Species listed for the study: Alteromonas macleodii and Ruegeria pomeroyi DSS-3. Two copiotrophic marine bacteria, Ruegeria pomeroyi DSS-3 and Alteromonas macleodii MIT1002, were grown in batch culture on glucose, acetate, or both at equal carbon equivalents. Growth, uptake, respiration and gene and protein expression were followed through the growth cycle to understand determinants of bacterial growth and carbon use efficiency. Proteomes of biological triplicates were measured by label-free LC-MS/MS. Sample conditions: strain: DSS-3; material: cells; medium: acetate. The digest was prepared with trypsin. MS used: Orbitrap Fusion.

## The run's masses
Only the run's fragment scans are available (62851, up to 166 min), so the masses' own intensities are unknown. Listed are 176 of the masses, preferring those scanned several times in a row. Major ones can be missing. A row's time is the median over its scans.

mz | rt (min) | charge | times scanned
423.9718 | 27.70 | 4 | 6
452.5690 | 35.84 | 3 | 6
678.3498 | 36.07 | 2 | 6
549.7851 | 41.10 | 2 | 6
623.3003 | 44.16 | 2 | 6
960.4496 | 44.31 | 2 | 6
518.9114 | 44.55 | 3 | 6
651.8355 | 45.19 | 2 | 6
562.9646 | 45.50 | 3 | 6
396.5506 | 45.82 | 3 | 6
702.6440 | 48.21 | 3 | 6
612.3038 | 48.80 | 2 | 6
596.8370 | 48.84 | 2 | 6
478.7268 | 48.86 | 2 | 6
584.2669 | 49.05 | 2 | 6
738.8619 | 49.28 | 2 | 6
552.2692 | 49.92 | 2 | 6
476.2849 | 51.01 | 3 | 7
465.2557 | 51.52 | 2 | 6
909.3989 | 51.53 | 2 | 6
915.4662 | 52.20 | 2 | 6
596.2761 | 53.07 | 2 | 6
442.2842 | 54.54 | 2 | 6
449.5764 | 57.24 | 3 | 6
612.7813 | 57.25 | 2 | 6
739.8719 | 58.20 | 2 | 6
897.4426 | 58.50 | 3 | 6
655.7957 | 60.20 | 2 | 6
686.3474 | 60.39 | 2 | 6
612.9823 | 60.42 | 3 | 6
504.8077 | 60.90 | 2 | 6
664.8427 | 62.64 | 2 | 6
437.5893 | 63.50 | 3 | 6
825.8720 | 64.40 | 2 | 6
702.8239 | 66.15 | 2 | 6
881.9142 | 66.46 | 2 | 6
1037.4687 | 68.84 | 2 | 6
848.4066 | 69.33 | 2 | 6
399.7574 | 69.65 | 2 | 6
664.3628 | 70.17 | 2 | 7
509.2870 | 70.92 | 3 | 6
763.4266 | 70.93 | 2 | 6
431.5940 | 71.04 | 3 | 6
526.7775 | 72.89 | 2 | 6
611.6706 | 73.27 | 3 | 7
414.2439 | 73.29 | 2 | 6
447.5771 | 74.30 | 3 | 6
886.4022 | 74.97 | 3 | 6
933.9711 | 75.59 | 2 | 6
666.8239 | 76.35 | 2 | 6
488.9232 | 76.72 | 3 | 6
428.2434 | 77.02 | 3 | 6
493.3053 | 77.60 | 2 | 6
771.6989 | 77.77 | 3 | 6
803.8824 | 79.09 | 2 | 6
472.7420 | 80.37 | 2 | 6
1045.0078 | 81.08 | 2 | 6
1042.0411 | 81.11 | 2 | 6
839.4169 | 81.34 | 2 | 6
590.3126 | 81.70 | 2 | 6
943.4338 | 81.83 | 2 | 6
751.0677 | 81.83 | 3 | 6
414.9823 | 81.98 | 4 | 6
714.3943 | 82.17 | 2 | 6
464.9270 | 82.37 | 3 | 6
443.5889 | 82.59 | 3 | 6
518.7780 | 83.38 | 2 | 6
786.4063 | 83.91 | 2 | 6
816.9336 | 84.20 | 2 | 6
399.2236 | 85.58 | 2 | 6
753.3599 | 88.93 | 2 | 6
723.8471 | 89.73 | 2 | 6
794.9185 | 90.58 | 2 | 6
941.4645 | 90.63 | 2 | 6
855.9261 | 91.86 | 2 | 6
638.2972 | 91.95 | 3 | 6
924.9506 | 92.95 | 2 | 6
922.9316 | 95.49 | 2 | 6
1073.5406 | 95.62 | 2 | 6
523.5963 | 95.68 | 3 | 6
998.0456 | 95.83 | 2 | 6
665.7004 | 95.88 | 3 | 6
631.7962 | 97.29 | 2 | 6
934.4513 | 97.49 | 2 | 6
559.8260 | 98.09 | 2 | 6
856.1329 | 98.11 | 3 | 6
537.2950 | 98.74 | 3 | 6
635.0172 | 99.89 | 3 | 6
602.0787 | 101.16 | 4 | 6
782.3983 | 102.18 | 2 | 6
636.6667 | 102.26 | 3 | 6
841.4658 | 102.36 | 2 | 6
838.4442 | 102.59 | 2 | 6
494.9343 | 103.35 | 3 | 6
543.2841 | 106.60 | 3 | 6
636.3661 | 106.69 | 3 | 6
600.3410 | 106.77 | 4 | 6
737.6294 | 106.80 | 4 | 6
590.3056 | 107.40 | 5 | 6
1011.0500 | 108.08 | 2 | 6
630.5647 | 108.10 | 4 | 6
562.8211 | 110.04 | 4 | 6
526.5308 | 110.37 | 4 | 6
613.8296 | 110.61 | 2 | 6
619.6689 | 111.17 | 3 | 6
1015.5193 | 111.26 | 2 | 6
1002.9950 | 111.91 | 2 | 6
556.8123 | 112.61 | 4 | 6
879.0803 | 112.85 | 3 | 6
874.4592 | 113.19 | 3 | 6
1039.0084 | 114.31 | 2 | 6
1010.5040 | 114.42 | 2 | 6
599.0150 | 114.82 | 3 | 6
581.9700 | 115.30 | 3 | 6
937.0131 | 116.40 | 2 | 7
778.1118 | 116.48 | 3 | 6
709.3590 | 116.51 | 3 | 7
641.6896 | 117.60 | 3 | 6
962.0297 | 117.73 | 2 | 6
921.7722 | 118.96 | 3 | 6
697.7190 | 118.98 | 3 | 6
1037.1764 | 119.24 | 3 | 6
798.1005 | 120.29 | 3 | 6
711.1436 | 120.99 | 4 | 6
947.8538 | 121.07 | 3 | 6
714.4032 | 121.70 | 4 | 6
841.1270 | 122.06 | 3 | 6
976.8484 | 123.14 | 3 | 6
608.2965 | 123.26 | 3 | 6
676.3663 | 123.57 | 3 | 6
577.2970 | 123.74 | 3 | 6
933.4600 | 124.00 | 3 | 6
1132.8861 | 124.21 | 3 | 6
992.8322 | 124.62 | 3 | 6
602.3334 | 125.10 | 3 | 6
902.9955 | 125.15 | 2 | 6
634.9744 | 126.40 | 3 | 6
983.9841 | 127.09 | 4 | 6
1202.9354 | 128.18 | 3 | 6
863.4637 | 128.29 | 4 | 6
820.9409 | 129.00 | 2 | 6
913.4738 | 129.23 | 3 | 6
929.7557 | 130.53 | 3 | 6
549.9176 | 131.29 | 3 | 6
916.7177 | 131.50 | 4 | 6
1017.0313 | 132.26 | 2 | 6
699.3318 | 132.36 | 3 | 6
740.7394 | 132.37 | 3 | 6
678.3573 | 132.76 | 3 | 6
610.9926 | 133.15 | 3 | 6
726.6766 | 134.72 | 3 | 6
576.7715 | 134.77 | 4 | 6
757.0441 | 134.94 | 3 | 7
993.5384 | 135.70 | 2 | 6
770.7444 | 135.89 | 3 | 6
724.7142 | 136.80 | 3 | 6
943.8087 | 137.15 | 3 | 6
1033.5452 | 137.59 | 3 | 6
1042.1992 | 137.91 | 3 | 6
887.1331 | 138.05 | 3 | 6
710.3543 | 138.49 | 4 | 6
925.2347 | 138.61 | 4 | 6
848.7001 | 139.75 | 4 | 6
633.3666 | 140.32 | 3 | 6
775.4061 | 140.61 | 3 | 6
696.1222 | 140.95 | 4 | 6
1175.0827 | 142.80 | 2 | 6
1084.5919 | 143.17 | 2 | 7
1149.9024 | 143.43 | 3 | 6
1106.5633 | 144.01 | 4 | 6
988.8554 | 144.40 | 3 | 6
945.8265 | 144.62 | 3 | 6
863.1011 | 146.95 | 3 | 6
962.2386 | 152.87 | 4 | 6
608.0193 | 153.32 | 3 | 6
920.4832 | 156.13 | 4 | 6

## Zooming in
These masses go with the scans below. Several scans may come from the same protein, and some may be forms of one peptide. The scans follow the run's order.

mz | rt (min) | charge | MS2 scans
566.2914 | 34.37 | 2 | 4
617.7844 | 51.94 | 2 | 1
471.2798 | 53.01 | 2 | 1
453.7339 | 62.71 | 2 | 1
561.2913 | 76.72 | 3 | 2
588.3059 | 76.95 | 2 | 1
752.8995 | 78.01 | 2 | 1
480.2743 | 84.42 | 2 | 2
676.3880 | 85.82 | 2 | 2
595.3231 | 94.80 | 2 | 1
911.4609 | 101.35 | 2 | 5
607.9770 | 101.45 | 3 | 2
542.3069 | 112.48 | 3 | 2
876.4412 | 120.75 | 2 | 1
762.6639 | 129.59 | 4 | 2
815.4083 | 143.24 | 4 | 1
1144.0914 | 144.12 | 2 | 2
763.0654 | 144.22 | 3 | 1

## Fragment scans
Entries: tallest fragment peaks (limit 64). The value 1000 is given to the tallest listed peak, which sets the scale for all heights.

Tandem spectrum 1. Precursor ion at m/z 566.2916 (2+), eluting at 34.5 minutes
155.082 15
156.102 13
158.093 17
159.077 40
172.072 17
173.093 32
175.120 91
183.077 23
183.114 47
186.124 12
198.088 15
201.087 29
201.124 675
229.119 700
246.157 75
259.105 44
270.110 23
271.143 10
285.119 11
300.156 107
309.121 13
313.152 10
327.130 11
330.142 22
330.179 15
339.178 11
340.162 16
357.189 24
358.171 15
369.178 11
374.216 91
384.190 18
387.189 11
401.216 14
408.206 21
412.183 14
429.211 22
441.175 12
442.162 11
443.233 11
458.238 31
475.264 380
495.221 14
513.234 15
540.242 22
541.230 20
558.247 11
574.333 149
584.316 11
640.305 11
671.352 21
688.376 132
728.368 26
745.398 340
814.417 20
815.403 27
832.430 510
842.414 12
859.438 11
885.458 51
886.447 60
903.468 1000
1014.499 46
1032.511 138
Call: VEASGNVTQAR
Posterior probability: 99%
Other contenders: none found
Annotated peaks: 158.09 [y1-NH3+] | 159.08 [AS internal] | 172.07 [GN internal] | 173.09 [EA-CO internal] | 175.12 [y1+] | 183.08 [EA-H2O internal] | 201.09 [EA internal] | 201.12 [a2+] | 229.12 [b2+] | 246.16 [y2+] | 259.11 [SGN internal] | 271.14 [GNV internal] | 300.16 [b3+] | 330.14 [ASGN internal] | 357.19 [y3-NH3+] | 358.17 [SGNV internal] | 369.18 [b4-H2O+] | 374.22 [y3+] | 387.19 [b4+] | 408.21 [y8-NH3++] | 443.23 [y9-H2O++] | 458.24 [y4-NH3+] | 475.26 [y4+] | 540.24 [b6-H2O+] | 541.23 [b6-NH3+] | 574.33 [y5+] | 671.35 [y6-NH3+] | 688.38 [y6+] | 728.37 [y7-NH3+] | 745.40 [y7+] | 814.42 [y8-H2O+] | 815.40 [y8-NH3+] | 832.43 [y8+] | 885.46 [y9-H2O+] | 886.45 [y9-NH3+] | 903.47 [y9+] | 1014.50 [y10-H2O+] | 1032.51 [y10+]

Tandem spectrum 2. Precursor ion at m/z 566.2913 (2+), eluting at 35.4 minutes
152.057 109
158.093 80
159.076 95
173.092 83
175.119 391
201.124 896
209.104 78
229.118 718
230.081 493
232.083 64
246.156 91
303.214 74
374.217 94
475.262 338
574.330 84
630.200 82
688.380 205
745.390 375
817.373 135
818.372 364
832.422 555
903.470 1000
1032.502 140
Same precursor as scan 1. The peaks in common include scan 1's y3+, y4+, y5+, y6+, y7+, y8+, y9+ and y10+.
Call: VEASGNVTQAR
Posterior probability: 99%
Other contenders: none found
Annotated peaks: 158.09 [y1-NH3+] | 159.08 [AS internal] | 175.12 [y1+] | 201.12 [a2+] | 229.12 [b2+] | 246.16 [y2+] | 374.22 [y3+] | 475.26 [y4+] | 574.33 [y5+] | 688.38 [y6+] | 745.39 [y7+] | 832.42 [y8+] | 903.47 [y9+] | 1032.50 [y10+]

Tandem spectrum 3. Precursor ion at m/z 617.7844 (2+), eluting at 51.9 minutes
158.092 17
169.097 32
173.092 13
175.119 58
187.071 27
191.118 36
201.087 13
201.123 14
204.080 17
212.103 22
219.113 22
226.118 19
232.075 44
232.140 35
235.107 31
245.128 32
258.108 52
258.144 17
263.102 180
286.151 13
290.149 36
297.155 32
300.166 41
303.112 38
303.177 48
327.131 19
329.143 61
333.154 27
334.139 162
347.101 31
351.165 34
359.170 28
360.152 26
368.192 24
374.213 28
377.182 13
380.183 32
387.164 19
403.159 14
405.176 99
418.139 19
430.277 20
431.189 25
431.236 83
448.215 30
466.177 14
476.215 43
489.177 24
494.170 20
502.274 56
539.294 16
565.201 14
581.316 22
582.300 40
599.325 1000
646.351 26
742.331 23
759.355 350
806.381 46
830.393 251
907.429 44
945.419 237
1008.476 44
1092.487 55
Call: AAFDAC(cam)PAGAAGR
Posterior probability: 99%
Other contenders: none found
Annotated peaks: 158.09 [y1-NH3+] | 169.10 [PA internal] | 175.12 [y1+] | 187.07 [DA internal] | 191.12 [AF-CO internal] | 204.08 [AC(cam)-CO internal] | 219.11 [AF internal] | 226.12 [PAG internal] | 232.08 [AC(cam) internal] | 232.14 [y2+] | 235.11 [FD-CO internal] | 263.10 [FD internal] | 286.15 [y3-NH3+] | 290.15 [b3+] | 297.16 [PAGA internal] | 300.17 [y7++] | 303.18 [y3+] | 334.14 [AFD internal] | 347.10 [DAC(cam) internal] | 368.19 [PAGAA internal] | 374.21 [y4+] | 377.18 [a4+] | 380.18 [y8++] | 387.16 [b4-H2O+] | 405.18 [b4+] | 431.24 [y5+] | 448.22 [a5+] | 476.22 [b5+] | 494.17 [FDAC(cam) internal] | 502.27 [y6+] | 582.30 [y7-NH3+] | 599.33 [y7+] | 742.33 [y8-NH3+] | 759.36 [y8+] | 830.39 [y9+] | 945.42 [y10+] | 1092.49 [y11+]

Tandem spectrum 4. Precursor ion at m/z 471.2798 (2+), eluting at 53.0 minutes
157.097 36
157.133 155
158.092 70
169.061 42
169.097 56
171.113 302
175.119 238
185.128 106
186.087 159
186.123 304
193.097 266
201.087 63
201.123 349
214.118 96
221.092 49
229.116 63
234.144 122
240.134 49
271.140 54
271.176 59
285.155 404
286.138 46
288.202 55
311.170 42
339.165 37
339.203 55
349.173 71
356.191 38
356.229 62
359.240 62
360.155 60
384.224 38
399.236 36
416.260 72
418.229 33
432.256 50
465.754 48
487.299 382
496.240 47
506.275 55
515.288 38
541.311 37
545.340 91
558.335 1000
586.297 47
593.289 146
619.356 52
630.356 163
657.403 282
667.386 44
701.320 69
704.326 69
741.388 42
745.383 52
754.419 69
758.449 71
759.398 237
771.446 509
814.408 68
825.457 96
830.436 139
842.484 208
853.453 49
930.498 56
Call: VANVAAQLR
Posterior probability: 99%
Other contenders: none found
Annotated peaks: 158.09 [y1-NH3+] | 171.11 [b2+] | 175.12 [y1+] | 186.09 [AN internal] | 186.12 [NV-CO internal] | 214.12 [NV internal] | 271.14 [AAQ internal] | 271.18 [y2-NH3+] | 285.16 [b3+] | 288.20 [y2+] | 356.19 [ANVA internal] | 356.23 [a4+] | 384.22 [b4+] | 399.24 [y3-NH3+] | 416.26 [y3+] | 487.30 [y4+] | 541.31 [y5-NH3+] | 558.34 [y5+] | 657.40 [y6+] | 754.42 [y7-NH3+] | 771.45 [y7+] | 825.46 [y8-NH3+] | 842.48 [y8+]

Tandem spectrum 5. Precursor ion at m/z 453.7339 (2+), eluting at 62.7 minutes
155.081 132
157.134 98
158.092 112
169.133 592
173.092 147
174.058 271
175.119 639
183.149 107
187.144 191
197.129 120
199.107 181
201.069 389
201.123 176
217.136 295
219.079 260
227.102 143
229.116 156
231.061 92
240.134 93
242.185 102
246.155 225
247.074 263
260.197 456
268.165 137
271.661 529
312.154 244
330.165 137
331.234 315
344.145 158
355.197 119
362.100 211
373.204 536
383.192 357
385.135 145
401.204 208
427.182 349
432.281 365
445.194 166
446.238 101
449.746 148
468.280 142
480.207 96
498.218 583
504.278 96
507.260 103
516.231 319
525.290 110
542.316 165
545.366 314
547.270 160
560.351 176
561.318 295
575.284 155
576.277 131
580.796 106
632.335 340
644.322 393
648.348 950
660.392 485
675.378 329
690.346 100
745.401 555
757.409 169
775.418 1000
Call: MDDLTAIK
Posterior probability: 99%
Other contenders: none found
Annotated peaks: 219.08 [a2+] | 242.19 [y2-H2O+] | 247.07 [b2+] | 260.20 [y2+] | 312.15 [DLT-H2O internal] | 330.17 [DLT internal] | 331.23 [y3+] | 344.15 [DDL internal] | 362.10 [b3+] | 401.20 [DLTA internal] | 432.28 [y4+] | 445.19 [DDLT internal] | 545.37 [y5+] | 660.39 [y6+] | 757.41 [y7-H2O+] | 775.42 [y7+]

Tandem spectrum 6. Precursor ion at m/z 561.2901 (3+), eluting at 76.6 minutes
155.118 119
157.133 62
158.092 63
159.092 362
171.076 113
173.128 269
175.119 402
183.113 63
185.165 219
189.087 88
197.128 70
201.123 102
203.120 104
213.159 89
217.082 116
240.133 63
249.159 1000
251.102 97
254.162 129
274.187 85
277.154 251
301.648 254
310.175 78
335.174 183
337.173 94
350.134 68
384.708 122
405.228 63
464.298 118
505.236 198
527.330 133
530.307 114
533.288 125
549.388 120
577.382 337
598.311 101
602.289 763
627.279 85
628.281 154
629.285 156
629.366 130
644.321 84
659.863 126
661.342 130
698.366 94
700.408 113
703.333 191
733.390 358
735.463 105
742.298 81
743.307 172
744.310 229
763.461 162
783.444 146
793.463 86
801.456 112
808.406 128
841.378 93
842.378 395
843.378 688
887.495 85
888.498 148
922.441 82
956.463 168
Call: TDPRPILWTPSNER
Posterior probability: 90%
Other contenders: none found
Annotated peaks: 158.09 [y1-NH3+] | 159.09 [Imm-W] | 175.12 [y1+] | 189.09 [a2+] | 217.08 [b2+] | 301.65 [y5++] | 464.30 [PRPI internal] | 505.24 [y4+] | 577.38 [PRPIL internal] | 598.31 [y10-NH3++] | 602.29 [y5+] | 703.33 [y6+] | 763.46 [PRPILW internal] | 793.46 [b7+]
Probably mixed in: RVIGQGTAVTAVANAVR, 3+, precursor 561.66. Ions: 274.19 [y2+] | 530.31 [y5+] | 700.41 [y7+] | 783.44 [b8+] | 801.46 [y8+]

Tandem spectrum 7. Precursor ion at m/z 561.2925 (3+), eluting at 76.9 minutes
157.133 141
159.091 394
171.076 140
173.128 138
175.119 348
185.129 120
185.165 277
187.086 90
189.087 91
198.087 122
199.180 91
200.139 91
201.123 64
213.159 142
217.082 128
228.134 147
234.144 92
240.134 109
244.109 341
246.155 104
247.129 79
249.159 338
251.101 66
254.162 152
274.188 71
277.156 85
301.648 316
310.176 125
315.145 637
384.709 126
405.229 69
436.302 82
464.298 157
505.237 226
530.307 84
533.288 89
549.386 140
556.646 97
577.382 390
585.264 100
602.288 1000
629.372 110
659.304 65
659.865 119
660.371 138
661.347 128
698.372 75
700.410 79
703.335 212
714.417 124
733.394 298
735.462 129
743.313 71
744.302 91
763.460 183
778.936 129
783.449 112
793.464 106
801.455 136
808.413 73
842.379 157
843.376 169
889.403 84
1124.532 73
Same precursor as scan 6 and at about the same time. The peaks in common include that scan's b2+, y1+, y4+, y5+, y5++ and y6+.
Call: TDPRPILWTPSNER
Posterior probability: 90%
Other contenders: none found
Annotated peaks: 159.09 [Imm-W] | 175.12 [y1+] | 189.09 [a2+] | 217.08 [b2+] | 301.65 [y5++] | 464.30 [PRPI internal] | 505.24 [y4+] | 577.38 [PRPIL internal] | 585.26 [y5-NH3+] | 602.29 [y5+] | 703.34 [y6+] | 733.39 [y12++] | 763.46 [PRPILW internal]
Probably mixed in: RVIGQGTAVTAVANAVR, 3+, precursor 561.66. Ions: 274.19 [y2+] | 530.31 [y5+] | 629.37 [y6+] | 700.41 [y7+] | 783.45 [b8+] | 801.46 [y8+]

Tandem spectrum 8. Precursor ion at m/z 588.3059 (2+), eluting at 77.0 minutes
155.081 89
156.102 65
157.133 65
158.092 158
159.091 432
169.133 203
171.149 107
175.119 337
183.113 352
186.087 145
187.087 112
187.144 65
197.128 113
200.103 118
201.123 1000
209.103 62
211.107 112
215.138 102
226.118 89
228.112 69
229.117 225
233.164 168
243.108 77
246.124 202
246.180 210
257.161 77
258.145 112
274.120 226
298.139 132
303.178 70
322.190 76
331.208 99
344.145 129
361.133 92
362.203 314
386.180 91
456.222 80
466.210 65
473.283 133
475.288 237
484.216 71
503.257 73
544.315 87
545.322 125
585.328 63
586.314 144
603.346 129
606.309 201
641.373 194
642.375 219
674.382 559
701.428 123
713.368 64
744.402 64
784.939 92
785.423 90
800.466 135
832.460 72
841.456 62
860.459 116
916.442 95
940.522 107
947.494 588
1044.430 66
Call: EVSWAQLSQK
Posterior probability: 99%
Other contenders: none found
Annotated peaks: 159.09 [Imm-W] | 200.10 [AQ internal] | 201.12 [a2+] | 211.11 [b2-H2O+] | 229.12 [b2+] | 246.12 [SW-CO internal] | 257.16 [y2-H2O+] | 258.15 [y2-NH3+] | 274.12 [SW internal] | 298.14 [b3-H2O+] | 362.20 [y3+] | 386.18 [WAQ internal] | 475.29 [y4+] | 484.22 [b4-H2O+] | 586.31 [y5-NH3+] | 603.35 [y5+] | 674.38 [y6+] | 860.46 [y7+] | 947.49 [y8+]

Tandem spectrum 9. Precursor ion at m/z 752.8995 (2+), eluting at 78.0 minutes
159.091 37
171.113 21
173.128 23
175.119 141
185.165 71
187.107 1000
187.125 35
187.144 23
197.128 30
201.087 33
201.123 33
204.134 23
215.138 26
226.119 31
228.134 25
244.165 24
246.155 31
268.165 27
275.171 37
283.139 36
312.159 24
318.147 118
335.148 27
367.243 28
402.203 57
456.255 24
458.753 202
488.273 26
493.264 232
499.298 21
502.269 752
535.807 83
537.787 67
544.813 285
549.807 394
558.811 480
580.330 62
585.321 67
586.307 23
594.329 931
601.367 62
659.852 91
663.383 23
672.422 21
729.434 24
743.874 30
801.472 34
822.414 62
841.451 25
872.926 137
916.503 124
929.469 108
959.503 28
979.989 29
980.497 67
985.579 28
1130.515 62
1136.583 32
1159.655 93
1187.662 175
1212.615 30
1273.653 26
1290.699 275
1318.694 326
Call: no peptide assigned

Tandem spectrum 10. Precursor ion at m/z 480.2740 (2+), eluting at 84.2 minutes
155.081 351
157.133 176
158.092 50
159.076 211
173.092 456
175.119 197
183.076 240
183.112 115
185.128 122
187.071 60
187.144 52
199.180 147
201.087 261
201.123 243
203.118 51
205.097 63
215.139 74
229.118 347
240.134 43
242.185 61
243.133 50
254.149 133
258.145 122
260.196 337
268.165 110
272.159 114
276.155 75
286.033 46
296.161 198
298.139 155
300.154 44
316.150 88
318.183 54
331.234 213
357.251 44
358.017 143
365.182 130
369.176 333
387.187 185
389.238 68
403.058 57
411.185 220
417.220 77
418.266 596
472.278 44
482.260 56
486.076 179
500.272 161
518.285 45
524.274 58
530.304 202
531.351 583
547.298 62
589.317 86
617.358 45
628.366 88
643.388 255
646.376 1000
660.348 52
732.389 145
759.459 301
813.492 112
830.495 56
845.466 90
Call: EALDLSALK
Posterior probability: 99%
Other contenders: none found
Annotated peaks: 157.13 [AL-CO internal] | 159.08 [SA internal] | 173.09 [a2+] | 183.08 [b2-H2O+] | 185.13 [AL internal] | 201.09 [b2+] | 201.12 [y4-NH3++] | 229.12 [LD internal] | 242.19 [y2-H2O+] | 254.15 [LSA-H2O internal] | 260.20 [y2+] | 272.16 [LSA internal] | 296.16 [b3-H2O+] | 298.14 [DLS-H2O internal] | 300.15 [ALD internal] | 316.15 [DLS internal] | 331.23 [y3+] | 387.19 [DLSA internal] | 411.19 [b4-H2O+] | 418.27 [y4+] | 524.27 [b5-H2O+] | 531.35 [y5+] | 628.37 [y6-H2O+] | 646.38 [y6+] | 759.46 [y7+] | 830.50 [y8+]
Probably mixed in: FGILLQNR, 2+, precursor 480.79. Ions: 175.12 [y1+] | 205.10 [b2+] | 318.18 [b3+] | 417.22 [y3+] | 530.30 [y4+] | 643.39 [y5+] | 813.49 [y7+]

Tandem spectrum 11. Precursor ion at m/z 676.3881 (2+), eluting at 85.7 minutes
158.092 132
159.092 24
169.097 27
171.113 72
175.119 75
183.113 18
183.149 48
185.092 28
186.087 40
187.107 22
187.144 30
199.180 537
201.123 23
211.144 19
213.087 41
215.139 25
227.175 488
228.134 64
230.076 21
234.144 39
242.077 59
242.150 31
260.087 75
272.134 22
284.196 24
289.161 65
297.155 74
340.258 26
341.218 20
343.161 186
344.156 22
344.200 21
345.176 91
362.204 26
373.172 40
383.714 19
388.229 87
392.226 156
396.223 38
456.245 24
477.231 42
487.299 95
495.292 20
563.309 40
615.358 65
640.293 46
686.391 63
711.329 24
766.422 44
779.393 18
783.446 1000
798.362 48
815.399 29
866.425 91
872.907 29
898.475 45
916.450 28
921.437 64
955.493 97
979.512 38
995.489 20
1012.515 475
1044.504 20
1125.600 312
Call: LLLGGDPAQVVNR
Posterior probability: 99%
Other contenders: none found
Annotated peaks: 158.09 [y1-NH3+] | 169.10 [PA internal] | 171.11 [LG internal] | 175.12 [y1+] | 185.09 [DP-CO internal] | 199.18 [a2+] | 213.09 [DP internal] | 227.18 [b2+] | 228.13 [QV internal] | 230.08 [GGD internal] | 272.13 [y2-NH3+] | 284.20 [LLG internal] | 289.16 [y2+] | 297.16 [PAQ internal] | 340.26 [b3+] | 341.22 [LLGG internal] | 343.16 [LGGD internal] | 383.71 [y7-NH3++] | 388.23 [y3+] | 392.23 [y7++] | 396.22 [PAQV internal] | 487.30 [y4+] | 495.29 [PAQVV internal] | 563.31 [y11++] | 615.36 [y5+] | 686.39 [y6+] | 766.42 [y7-NH3+] | 783.45 [y7+] | 898.48 [y8+] | 955.49 [y9+] | 995.49 [y10-NH3+] | 1012.52 [y10+] | 1125.60 [y11+]
Probably mixed in: NAPDFLRDTAQSAYDQSK, 3+, precursor 676.32. Ions: 186.09 [b2+] | 234.14 [y2+] | 362.20 [y3+] | 477.23 [y4+] | 640.29 [y5+] | 711.33 [y6+] | 798.36 [y7+]

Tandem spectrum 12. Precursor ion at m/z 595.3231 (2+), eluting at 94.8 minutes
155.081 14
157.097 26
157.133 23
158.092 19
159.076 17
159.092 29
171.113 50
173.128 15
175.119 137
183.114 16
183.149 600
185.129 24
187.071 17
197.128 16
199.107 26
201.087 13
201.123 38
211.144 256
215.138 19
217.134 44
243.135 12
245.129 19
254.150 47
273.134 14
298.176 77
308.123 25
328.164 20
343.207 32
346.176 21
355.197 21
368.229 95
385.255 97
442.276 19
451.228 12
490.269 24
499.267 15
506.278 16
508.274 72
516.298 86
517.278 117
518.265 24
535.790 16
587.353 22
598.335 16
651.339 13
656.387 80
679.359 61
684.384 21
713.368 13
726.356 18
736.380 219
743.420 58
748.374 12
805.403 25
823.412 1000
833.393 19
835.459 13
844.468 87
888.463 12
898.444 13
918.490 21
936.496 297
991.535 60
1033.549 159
Call: GVPLSGYMPIR
Posterior probability: 99%
Other contenders: none found
Annotated peaks: 157.10 [b2+] | 158.09 [y1-NH3+] | 173.13 [LS-CO internal] | 175.12 [y1+] | 183.11 [LS-H2O internal] | 183.15 [PL-CO internal] | 197.13 [VP internal] | 201.12 [LS internal] | 211.14 [PL internal] | 254.15 [b3+] | 298.18 [PLS internal] | 308.12 [SGY internal] | 355.20 [PLSG internal] | 368.23 [y3-NH3+] | 385.26 [y3+] | 499.27 [y4-NH3+] | 508.27 [y9-H2O++] | 516.30 [y4+] | 517.28 [y9++] | 679.36 [y5+] | 736.38 [y6+] | 823.41 [y7+] | 918.49 [y8-H2O+] | 936.50 [y8+] | 1033.55 [y9+]

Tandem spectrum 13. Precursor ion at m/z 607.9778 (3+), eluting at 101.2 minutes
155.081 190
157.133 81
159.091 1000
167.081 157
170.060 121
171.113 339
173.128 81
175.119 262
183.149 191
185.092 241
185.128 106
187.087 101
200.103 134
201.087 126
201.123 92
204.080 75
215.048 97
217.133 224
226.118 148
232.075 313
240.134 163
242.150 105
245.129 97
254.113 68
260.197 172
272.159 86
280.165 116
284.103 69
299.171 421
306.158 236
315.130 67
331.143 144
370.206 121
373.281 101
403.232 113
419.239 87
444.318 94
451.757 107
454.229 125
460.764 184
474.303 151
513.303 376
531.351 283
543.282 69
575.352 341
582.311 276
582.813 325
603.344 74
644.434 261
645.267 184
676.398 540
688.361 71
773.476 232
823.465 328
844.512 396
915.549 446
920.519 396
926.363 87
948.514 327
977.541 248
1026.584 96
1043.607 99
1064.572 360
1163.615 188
Call: AC(cam)VADAGISGPFTTSLVR
Posterior probability: 99%
Other contenders: none found
Annotated peaks: 175.12 [y1+] | 204.08 [a2+] | 232.08 [b2+] | 242.15 [AGI internal] | 315.13 [ADAG internal] | 331.14 [b3+] | 403.23 [y7-H2O++] | 451.76 [y8-H2O++] | 460.76 [y8++] | 474.30 [y4+] | 575.35 [y5+] | 645.27 [b7+] | 676.40 [y6+] | 823.47 [y7+] | 920.52 [y8+] | 977.54 [y9+] | 1064.57 [y10+]

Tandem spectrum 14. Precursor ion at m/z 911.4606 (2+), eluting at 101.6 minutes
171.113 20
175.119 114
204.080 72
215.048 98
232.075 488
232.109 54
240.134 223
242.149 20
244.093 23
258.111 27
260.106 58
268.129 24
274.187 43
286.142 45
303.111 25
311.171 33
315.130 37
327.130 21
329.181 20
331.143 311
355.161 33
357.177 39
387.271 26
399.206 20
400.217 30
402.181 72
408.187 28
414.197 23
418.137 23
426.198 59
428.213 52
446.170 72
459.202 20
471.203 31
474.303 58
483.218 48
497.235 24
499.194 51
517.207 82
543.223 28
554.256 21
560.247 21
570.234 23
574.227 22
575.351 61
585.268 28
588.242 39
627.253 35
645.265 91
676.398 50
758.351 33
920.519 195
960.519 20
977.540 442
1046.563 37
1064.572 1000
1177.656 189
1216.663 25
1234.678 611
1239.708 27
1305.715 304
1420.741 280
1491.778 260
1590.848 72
The same neutral mass as scan 13, in a different charge state and at about the same time. The peaks in common include scan 13's b7+, y1+, y4+, y5+, y6+, y8+, y9+ and y10+.
Call: AC(cam)VADAGISGPFTTSLVR
Posterior probability: 99%
Other contenders: none found
Annotated peaks: 171.11 [VA internal] | 175.12 [y1+] | 204.08 [a2+] | 232.08 [b2+] | 242.15 [AGI internal] | 244.09 [DAG internal] | 260.11 [C(cam)V internal] | 274.19 [y2+] | 286.14 [VAD internal] | 315.13 [ADAG internal] | 329.18 [AGIS internal] | 331.14 [b3+] | 357.18 [VADA internal] | 387.27 [y3+] | 402.18 [b4+] | 446.17 [C(cam)VAD internal] | 474.30 [y4+] | 499.19 [b5-H2O+] | 517.21 [b5+] | 560.25 [a6+] | 570.23 [b6-H2O+] | 575.35 [y5+] | 588.24 [b6+] | 627.25 [b7-H2O+] | 645.27 [b7+] | 676.40 [y6+] | 758.35 [b8+] | 920.52 [y8+] | 960.52 [y9-NH3+] | 977.54 [y9+] | 1046.56 [y10-H2O+] | 1064.57 [y10+] | 1177.66 [y11+] | 1216.66 [y12-H2O+] | 1234.68 [y12+] | 1305.72 [y13+] | 1420.74 [y14+] | 1491.78 [y15+] | 1590.85 [y16+]

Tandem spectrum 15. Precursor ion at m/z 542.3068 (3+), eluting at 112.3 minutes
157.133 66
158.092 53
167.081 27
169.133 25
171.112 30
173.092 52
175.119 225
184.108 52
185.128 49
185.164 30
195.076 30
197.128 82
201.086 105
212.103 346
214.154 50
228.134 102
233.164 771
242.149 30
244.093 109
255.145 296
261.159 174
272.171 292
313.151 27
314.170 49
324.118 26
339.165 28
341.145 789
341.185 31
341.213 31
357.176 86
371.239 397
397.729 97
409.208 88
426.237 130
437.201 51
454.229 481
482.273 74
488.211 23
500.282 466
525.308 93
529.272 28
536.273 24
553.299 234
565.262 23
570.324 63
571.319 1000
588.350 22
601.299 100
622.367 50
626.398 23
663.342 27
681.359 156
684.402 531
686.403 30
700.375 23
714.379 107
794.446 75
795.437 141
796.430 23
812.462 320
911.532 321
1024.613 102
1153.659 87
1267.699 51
Call: FIPNEIVQIAEVPR
Posterior probability: 99%
Other contenders: none found
Annotated peaks: 157.13 [IA-CO internal] | 158.09 [y1-NH3+] | 169.13 [VP-CO internal] | 173.09 [AE-CO internal] | 175.12 [y1+] | 184.11 [PN-CO internal] | 185.13 [IA internal] | 197.13 [VP internal] | 201.09 [AE internal] | 212.10 [PN internal] | 214.15 [QI-CO internal] | 228.13 [VQ internal] | 233.16 [a2+] | 242.15 [QI internal] | 244.09 [NE internal] | 255.15 [y2-NH3+] | 261.16 [b2+] | 272.17 [y2+] | 314.17 [IAE internal] | 339.17 [NEI-H2O internal] | 341.15 [PNE internal] | 357.18 [NEI internal] | 371.24 [y3+] | 397.73 [y7-H2O++] | 454.23 [IPNE internal] | 482.27 [y4-H2O+] | 500.28 [y4+] | 553.30 [PNEIV internal] | 571.32 [y5+] | 601.30 [b5+] | 681.36 [PNEIVQ internal] | 684.40 [y6+] | 714.38 [b6+] | 794.45 [y7-H2O+] | 795.44 [b7-H2O+] | 796.43 [b7-NH3+] | 812.46 [y7+] | 911.53 [y8+] | 1024.61 [y9+] | 1153.66 [y10+] | 1267.70 [y11+]

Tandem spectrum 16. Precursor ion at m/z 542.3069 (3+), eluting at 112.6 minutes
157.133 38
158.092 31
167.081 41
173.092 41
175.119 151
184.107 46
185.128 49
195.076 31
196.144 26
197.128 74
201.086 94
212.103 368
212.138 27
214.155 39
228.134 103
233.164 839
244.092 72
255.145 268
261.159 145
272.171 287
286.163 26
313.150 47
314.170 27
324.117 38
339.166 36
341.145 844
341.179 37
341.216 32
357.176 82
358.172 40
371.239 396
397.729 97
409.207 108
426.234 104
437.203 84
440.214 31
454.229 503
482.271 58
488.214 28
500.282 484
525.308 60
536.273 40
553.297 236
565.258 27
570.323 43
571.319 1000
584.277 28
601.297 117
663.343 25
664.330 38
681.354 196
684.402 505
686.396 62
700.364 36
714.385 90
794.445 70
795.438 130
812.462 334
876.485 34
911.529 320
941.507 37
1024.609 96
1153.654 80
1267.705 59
The same precursor as scan 15 and at about the same time. Shared peaks include that scan's y4+, y5+, y6+, y7+, y8+, y9+, y10+ and y11+.
Call: FIPNEIVQIAEVPR
Posterior probability: 99%
Other contenders: none found
Annotated peaks: 157.13 [IA-CO internal] | 158.09 [y1-NH3+] | 173.09 [AE-CO internal] | 175.12 [y1+] | 184.11 [PN-CO internal] | 185.13 [IA internal] | 197.13 [VP internal] | 201.09 [AE internal] | 212.10 [PN internal] | 228.13 [VQ internal] | 233.16 [a2+] | 244.09 [NE internal] | 255.15 [y2-NH3+] | 261.16 [b2+] | 272.17 [y2+] | 286.16 [y5++] | 314.17 [IAE internal] | 339.17 [NEI-H2O internal] | 341.15 [PNE internal] | 341.22 [IVQ internal] | 357.18 [NEI internal] | 371.24 [y3+] | 397.73 [y7-H2O++] | 454.23 [IPNE internal] | 482.27 [y4-H2O+] | 500.28 [y4+] | 553.30 [PNEIV internal] | 571.32 [y5+] | 601.30 [b5+] | 681.35 [PNEIVQ internal] | 684.40 [y6+] | 714.39 [b6+] | 794.45 [y7-H2O+] | 795.44 [b7-H2O+] | 812.46 [y7+] | 911.53 [y8+] | 941.51 [b8+] | 1024.61 [y9+] | 1153.65 [y10+] | 1267.71 [y11+]

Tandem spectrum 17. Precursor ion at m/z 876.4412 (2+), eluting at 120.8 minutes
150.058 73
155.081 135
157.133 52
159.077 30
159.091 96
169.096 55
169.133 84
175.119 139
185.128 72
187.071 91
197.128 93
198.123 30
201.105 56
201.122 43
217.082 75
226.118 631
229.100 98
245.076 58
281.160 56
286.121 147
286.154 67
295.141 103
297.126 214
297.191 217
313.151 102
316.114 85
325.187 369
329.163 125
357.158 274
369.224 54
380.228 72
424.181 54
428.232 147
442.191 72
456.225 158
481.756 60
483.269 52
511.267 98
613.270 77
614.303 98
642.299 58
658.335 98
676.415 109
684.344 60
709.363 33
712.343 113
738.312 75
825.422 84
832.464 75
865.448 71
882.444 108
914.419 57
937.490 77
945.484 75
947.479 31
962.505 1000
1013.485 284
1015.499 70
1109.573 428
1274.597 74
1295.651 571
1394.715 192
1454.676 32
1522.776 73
Call: MPGAVWFPGVTTNFAR as its M+1 isotope
Posterior probability: 99%
Other contenders: none found
Annotated peaks: 155.08 [PG internal] | 159.09 [Imm-W] | 175.12 [y1+] | 201.11 [a2+] | 201.12 [VT internal] | 226.12 [PGA internal] | 229.10 [b2+] | 286.12 [b3+] | 286.15 [VW internal] | 325.19 [PGAV internal] | 329.16 [a4+] | 357.16 [b4+] | 428.23 [a5+] | 456.23 [b5+] | 481.76 [y9++] | 511.27 [PGAVW internal] | 642.30 [b6+] | 658.34 [PGAVWF internal] | 709.36 [y6+] | 865.45 [y8+] | 945.48 [y9-NH3+] | 962.51 [y9+] | 1109.57 [y10+] | 1295.65 [y11+] | 1394.72 [y12+] | 1522.78 [y14+]

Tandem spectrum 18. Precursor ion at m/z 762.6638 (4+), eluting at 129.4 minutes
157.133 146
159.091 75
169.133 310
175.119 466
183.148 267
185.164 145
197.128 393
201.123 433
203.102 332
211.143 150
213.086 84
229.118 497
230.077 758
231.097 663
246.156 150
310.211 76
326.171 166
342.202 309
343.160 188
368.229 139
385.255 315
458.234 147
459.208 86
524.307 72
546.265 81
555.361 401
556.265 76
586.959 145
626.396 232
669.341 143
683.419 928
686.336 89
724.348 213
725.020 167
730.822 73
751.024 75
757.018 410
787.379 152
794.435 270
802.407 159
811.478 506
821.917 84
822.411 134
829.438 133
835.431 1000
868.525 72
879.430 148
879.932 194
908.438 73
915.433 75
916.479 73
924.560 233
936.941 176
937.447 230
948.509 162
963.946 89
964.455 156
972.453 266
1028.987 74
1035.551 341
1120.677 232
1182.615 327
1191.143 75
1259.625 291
Call: TEIDPLPAMAEAAAHGPVGVPVIQGAGLPLR
Posterior probability: 90%
Other contenders: none found
Annotated peaks: 175.12 [y1+] | 203.10 [a2+] | 213.09 [b2-H2O+] | 231.10 [b2+] | 310.21 [PVI internal] | 326.17 [b3-H2O+] | 343.16 [AEAA internal] | 368.23 [y3-NH3+] | 385.26 [y3+] | 459.21 [b4+] | 555.36 [y5+] | 556.27 [b5+] | 626.40 [y6+] | 669.34 [b6+] | 683.42 [y7+] | 811.48 [y8+] | 924.56 [y9+] | 1120.68 [y11+]

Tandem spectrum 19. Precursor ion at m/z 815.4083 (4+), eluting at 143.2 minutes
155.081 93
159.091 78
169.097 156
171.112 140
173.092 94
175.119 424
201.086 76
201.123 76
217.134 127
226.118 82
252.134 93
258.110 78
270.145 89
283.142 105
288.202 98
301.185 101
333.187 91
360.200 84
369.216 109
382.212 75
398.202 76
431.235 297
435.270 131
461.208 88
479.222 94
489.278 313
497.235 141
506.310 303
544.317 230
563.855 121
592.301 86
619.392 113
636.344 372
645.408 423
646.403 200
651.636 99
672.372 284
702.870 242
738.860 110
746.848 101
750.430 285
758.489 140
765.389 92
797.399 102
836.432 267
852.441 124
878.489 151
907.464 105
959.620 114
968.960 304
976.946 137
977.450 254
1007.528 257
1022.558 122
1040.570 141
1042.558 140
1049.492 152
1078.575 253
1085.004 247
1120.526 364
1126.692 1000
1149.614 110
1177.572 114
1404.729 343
Call: no confident match
Seems to contain ions of: LSTAAAQGQLTPASAAEQMLAFLR, 3+, precursor 816.10. Ions: 175.12 [y1+] | 201.12 [b2+] | 288.20 [y2+] | 435.27 [y3+] | 506.31 [y4+] | 619.39 [y5+] | 750.43 [y6+] | 878.49 [y7+] | 1007.53 [y8+] | 1042.56 [b11+] | 1078.58 [y9+] | 1149.61 [y10+] | 1404.73 [y13+]

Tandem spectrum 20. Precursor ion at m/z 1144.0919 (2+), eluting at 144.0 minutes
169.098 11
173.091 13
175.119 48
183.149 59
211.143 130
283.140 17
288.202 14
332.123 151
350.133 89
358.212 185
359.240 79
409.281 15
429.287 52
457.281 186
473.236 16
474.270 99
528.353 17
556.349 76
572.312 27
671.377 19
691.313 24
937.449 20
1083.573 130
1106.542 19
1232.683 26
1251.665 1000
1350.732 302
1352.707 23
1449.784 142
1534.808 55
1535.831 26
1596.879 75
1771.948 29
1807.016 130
Call: DSFMPLFVVPAPGQVLDDALR
Posterior probability: 99%
Other contenders: none found
Annotated peaks: 169.10 [PA internal] | 175.12 [y1+] | 183.15 [PL-CO internal] | 211.14 [PL internal] | 283.14 [PGQ internal] | 288.20 [y2+] | 332.12 [b3-H2O+] | 350.13 [b3+] | 358.21 [PLF internal] | 359.24 [y3+] | 457.28 [PLFV internal] | 474.27 [y4+] | 556.35 [PLFVV internal] | 691.31 [b6+] | 937.45 [b8+] | 1083.57 [y10+] | 1251.67 [y12+] | 1350.73 [y13+] | 1449.78 [y14+] | 1596.88 [y15+] | 1807.02 [y17+]

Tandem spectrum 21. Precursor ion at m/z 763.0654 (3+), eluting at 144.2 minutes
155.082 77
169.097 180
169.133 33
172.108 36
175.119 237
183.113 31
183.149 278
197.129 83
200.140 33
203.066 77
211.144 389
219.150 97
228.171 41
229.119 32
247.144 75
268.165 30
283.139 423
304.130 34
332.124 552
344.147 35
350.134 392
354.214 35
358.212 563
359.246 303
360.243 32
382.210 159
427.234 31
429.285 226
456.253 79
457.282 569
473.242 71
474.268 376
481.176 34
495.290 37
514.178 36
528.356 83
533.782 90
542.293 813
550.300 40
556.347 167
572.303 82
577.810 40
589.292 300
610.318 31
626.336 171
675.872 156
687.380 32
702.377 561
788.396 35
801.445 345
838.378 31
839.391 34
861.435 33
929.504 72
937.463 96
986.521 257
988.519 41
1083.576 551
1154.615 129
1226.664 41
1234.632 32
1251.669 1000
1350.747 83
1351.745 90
Same neutral mass as scan 20, at another charge and at about the same time. The peaks in common include scan 20's b3+, y1+, y4+, y10+, y12+ and y13+.
Call: DSFMPLFVVPAPGQVLDDALR
Posterior probability: 99%
Other contenders: none found
Annotated peaks: 155.08 [PG internal] | 169.10 [PA internal] | 169.13 [VP-CO internal] | 175.12 [y1+] | 183.15 [PL-CO internal] | 197.13 [VP internal] | 203.07 [b2+] | 211.14 [PL internal] | 219.15 [FV-CO internal] | 229.12 [LD internal] | 247.14 [FV internal] | 268.17 [VPA internal] | 283.14 [PGQ internal] | 332.12 [b3-H2O+] | 344.15 [LDD internal] | 350.13 [b3+] | 358.21 [PLF internal] | 382.21 [PGQV internal] | 456.25 [y4-H2O+] | 457.28 [PLFV internal] | 474.27 [y4+] | 481.18 [b4+] | 495.29 [PGQVL internal] | 533.78 [y10-NH3++] | 542.29 [y10++] | 550.30 [PAPGQV internal] | 556.35 [PLFVV internal] | 577.81 [y11++] | 589.29 [y5+] | 610.32 [PGQVLD internal] | 626.34 [y12++] | 675.87 [y13++] | 702.38 [y6+] | 801.45 [y7+] | 838.38 [b7+] | 929.50 [y8+] | 986.52 [y9+] | 1083.58 [y10+] | 1154.62 [y11+] | 1234.63 [y12-NH3+] | 1251.67 [y12+] | 1350.75 [y13+] | 1351.75 [y13+ 13C]

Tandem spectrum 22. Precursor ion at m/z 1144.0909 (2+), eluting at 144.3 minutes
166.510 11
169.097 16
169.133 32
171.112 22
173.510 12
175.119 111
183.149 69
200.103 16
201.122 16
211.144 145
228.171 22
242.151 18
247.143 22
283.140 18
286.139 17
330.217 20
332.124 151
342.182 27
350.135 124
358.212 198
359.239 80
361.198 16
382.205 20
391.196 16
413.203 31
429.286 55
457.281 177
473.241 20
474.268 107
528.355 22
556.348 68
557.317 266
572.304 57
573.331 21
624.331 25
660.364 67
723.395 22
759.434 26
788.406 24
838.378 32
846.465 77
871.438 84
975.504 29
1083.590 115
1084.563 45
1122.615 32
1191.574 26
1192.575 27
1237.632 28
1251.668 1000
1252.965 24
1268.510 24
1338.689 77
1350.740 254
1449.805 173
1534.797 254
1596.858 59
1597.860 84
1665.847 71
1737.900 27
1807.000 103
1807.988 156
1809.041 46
Same precursor as scan 20 and at about the same time. Shared peaks include that scan's y3+, y4+, y10+, y12+, y13+, y14+, y15+ and y17+.
Call: DSFMPLFVVPAPGQVLDDALR
Posterior probability: 99%
Other contenders: none found
Annotated peaks: 169.10 [PA internal] | 175.12 [y1+] | 183.15 [PL-CO internal] | 211.14 [PL internal] | 247.14 [FV internal] | 283.14 [PGQ internal] | 332.12 [b3-H2O+] | 342.18 [MPL internal] | 350.14 [b3+] | 358.21 [PLF internal] | 359.24 [y3+] | 457.28 [PLFV internal] | 474.27 [y4+] | 556.35 [PLFVV internal] | 838.38 [b7+] | 846.47 [y16-H2O++] | 1083.59 [y10+] | 1251.67 [y12+] | 1350.74 [y13+] | 1449.81 [y14+] | 1596.86 [y15+] | 1597.86 [y15+ 13C] | 1807.00 [y17+]

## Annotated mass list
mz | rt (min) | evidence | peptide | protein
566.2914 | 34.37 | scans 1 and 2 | VEASGNVTQAR | Lipoprotein (V5UZ01)
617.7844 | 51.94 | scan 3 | AAFDAC(cam)PAGAAGR | 5-formyltetrahydrofolate cyclo-ligase (Q5LP94)
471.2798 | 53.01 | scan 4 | VANVAAQLR | Acetoacetyl-CoA synthase (Q5LS11)
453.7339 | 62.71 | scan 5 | MDDLTAIK | 5-formyltetrahydrofolate cyclo-ligase (Q5LP94)
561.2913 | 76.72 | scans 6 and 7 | TDPRPILWTPSNER | Acetoacetyl-CoA synthase (Q5LS11)
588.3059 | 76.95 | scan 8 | EVSWAQLSQK | Acetoacetyl-CoA synthase (Q5LS11)
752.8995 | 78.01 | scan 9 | unknown | -
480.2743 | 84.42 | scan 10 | EALDLSALK | Acetoacetyl-CoA synthase (Q5LS11)
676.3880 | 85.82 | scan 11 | LLLGGDPAQVVNR | Acetoacetyl-CoA synthase (Q5LS11)
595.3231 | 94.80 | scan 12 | GVPLSGYMPIR | 5-formyltetrahydrofolate cyclo-ligase (Q5LP94)
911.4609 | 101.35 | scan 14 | AC(cam)VADAGISGPFTTSLVR | Lipoprotein (V5UZ01)
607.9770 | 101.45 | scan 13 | AC(cam)VADAGISGPFTTSLVR | Lipoprotein (V5UZ01)
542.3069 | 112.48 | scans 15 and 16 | FIPNEIVQIAEVPR | Acetoacetyl-CoA synthase (Q5LS11)
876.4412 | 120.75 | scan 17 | MPGAVWFPGVTTNFAR as its M+1 isotope | Acetoacetyl-CoA synthase (Q5LS11)
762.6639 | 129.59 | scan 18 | TEIDPLPAMAEAAAHGPVGVPVIQGAGLPLR | 5-formyltetrahydrofolate cyclo-ligase (Q5LP94)
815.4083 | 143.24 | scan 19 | unknown | -
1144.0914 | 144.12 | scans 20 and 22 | DSFMPLFVVPAPGQVLDDALR | Acetoacetyl-CoA synthase (Q5LS11)
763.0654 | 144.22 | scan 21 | DSFMPLFVVPAPGQVLDDALR | Acetoacetyl-CoA synthase (Q5LS11)

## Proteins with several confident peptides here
- Scans 1, 2, 13 and 14: 2 peptides of Lipoprotein (SPO0360a, V5UZ01). These scans cover residues 43-60 and 70-80 of its 93 residues.
- Scans 3, 5, 12 and 18: 4 peptides of 5-formyltetrahydrofolate cyclo-ligase (SPO2954, Q5LP94). These scans cover residues 1-8, 21-33 and 43-84 of its 185 residues.
- Scans 4, 6, 7, 8, 10, 11, 15, 16, 17, 20, 21 and 22: 8 peptides of Acetoacetyl-CoA synthase (SPO1959, Q5LS11). These scans cover residues 4-17, 80-95, 121-139, 377-385, 559-579, 594-607 and 621-633 of its 653 residues.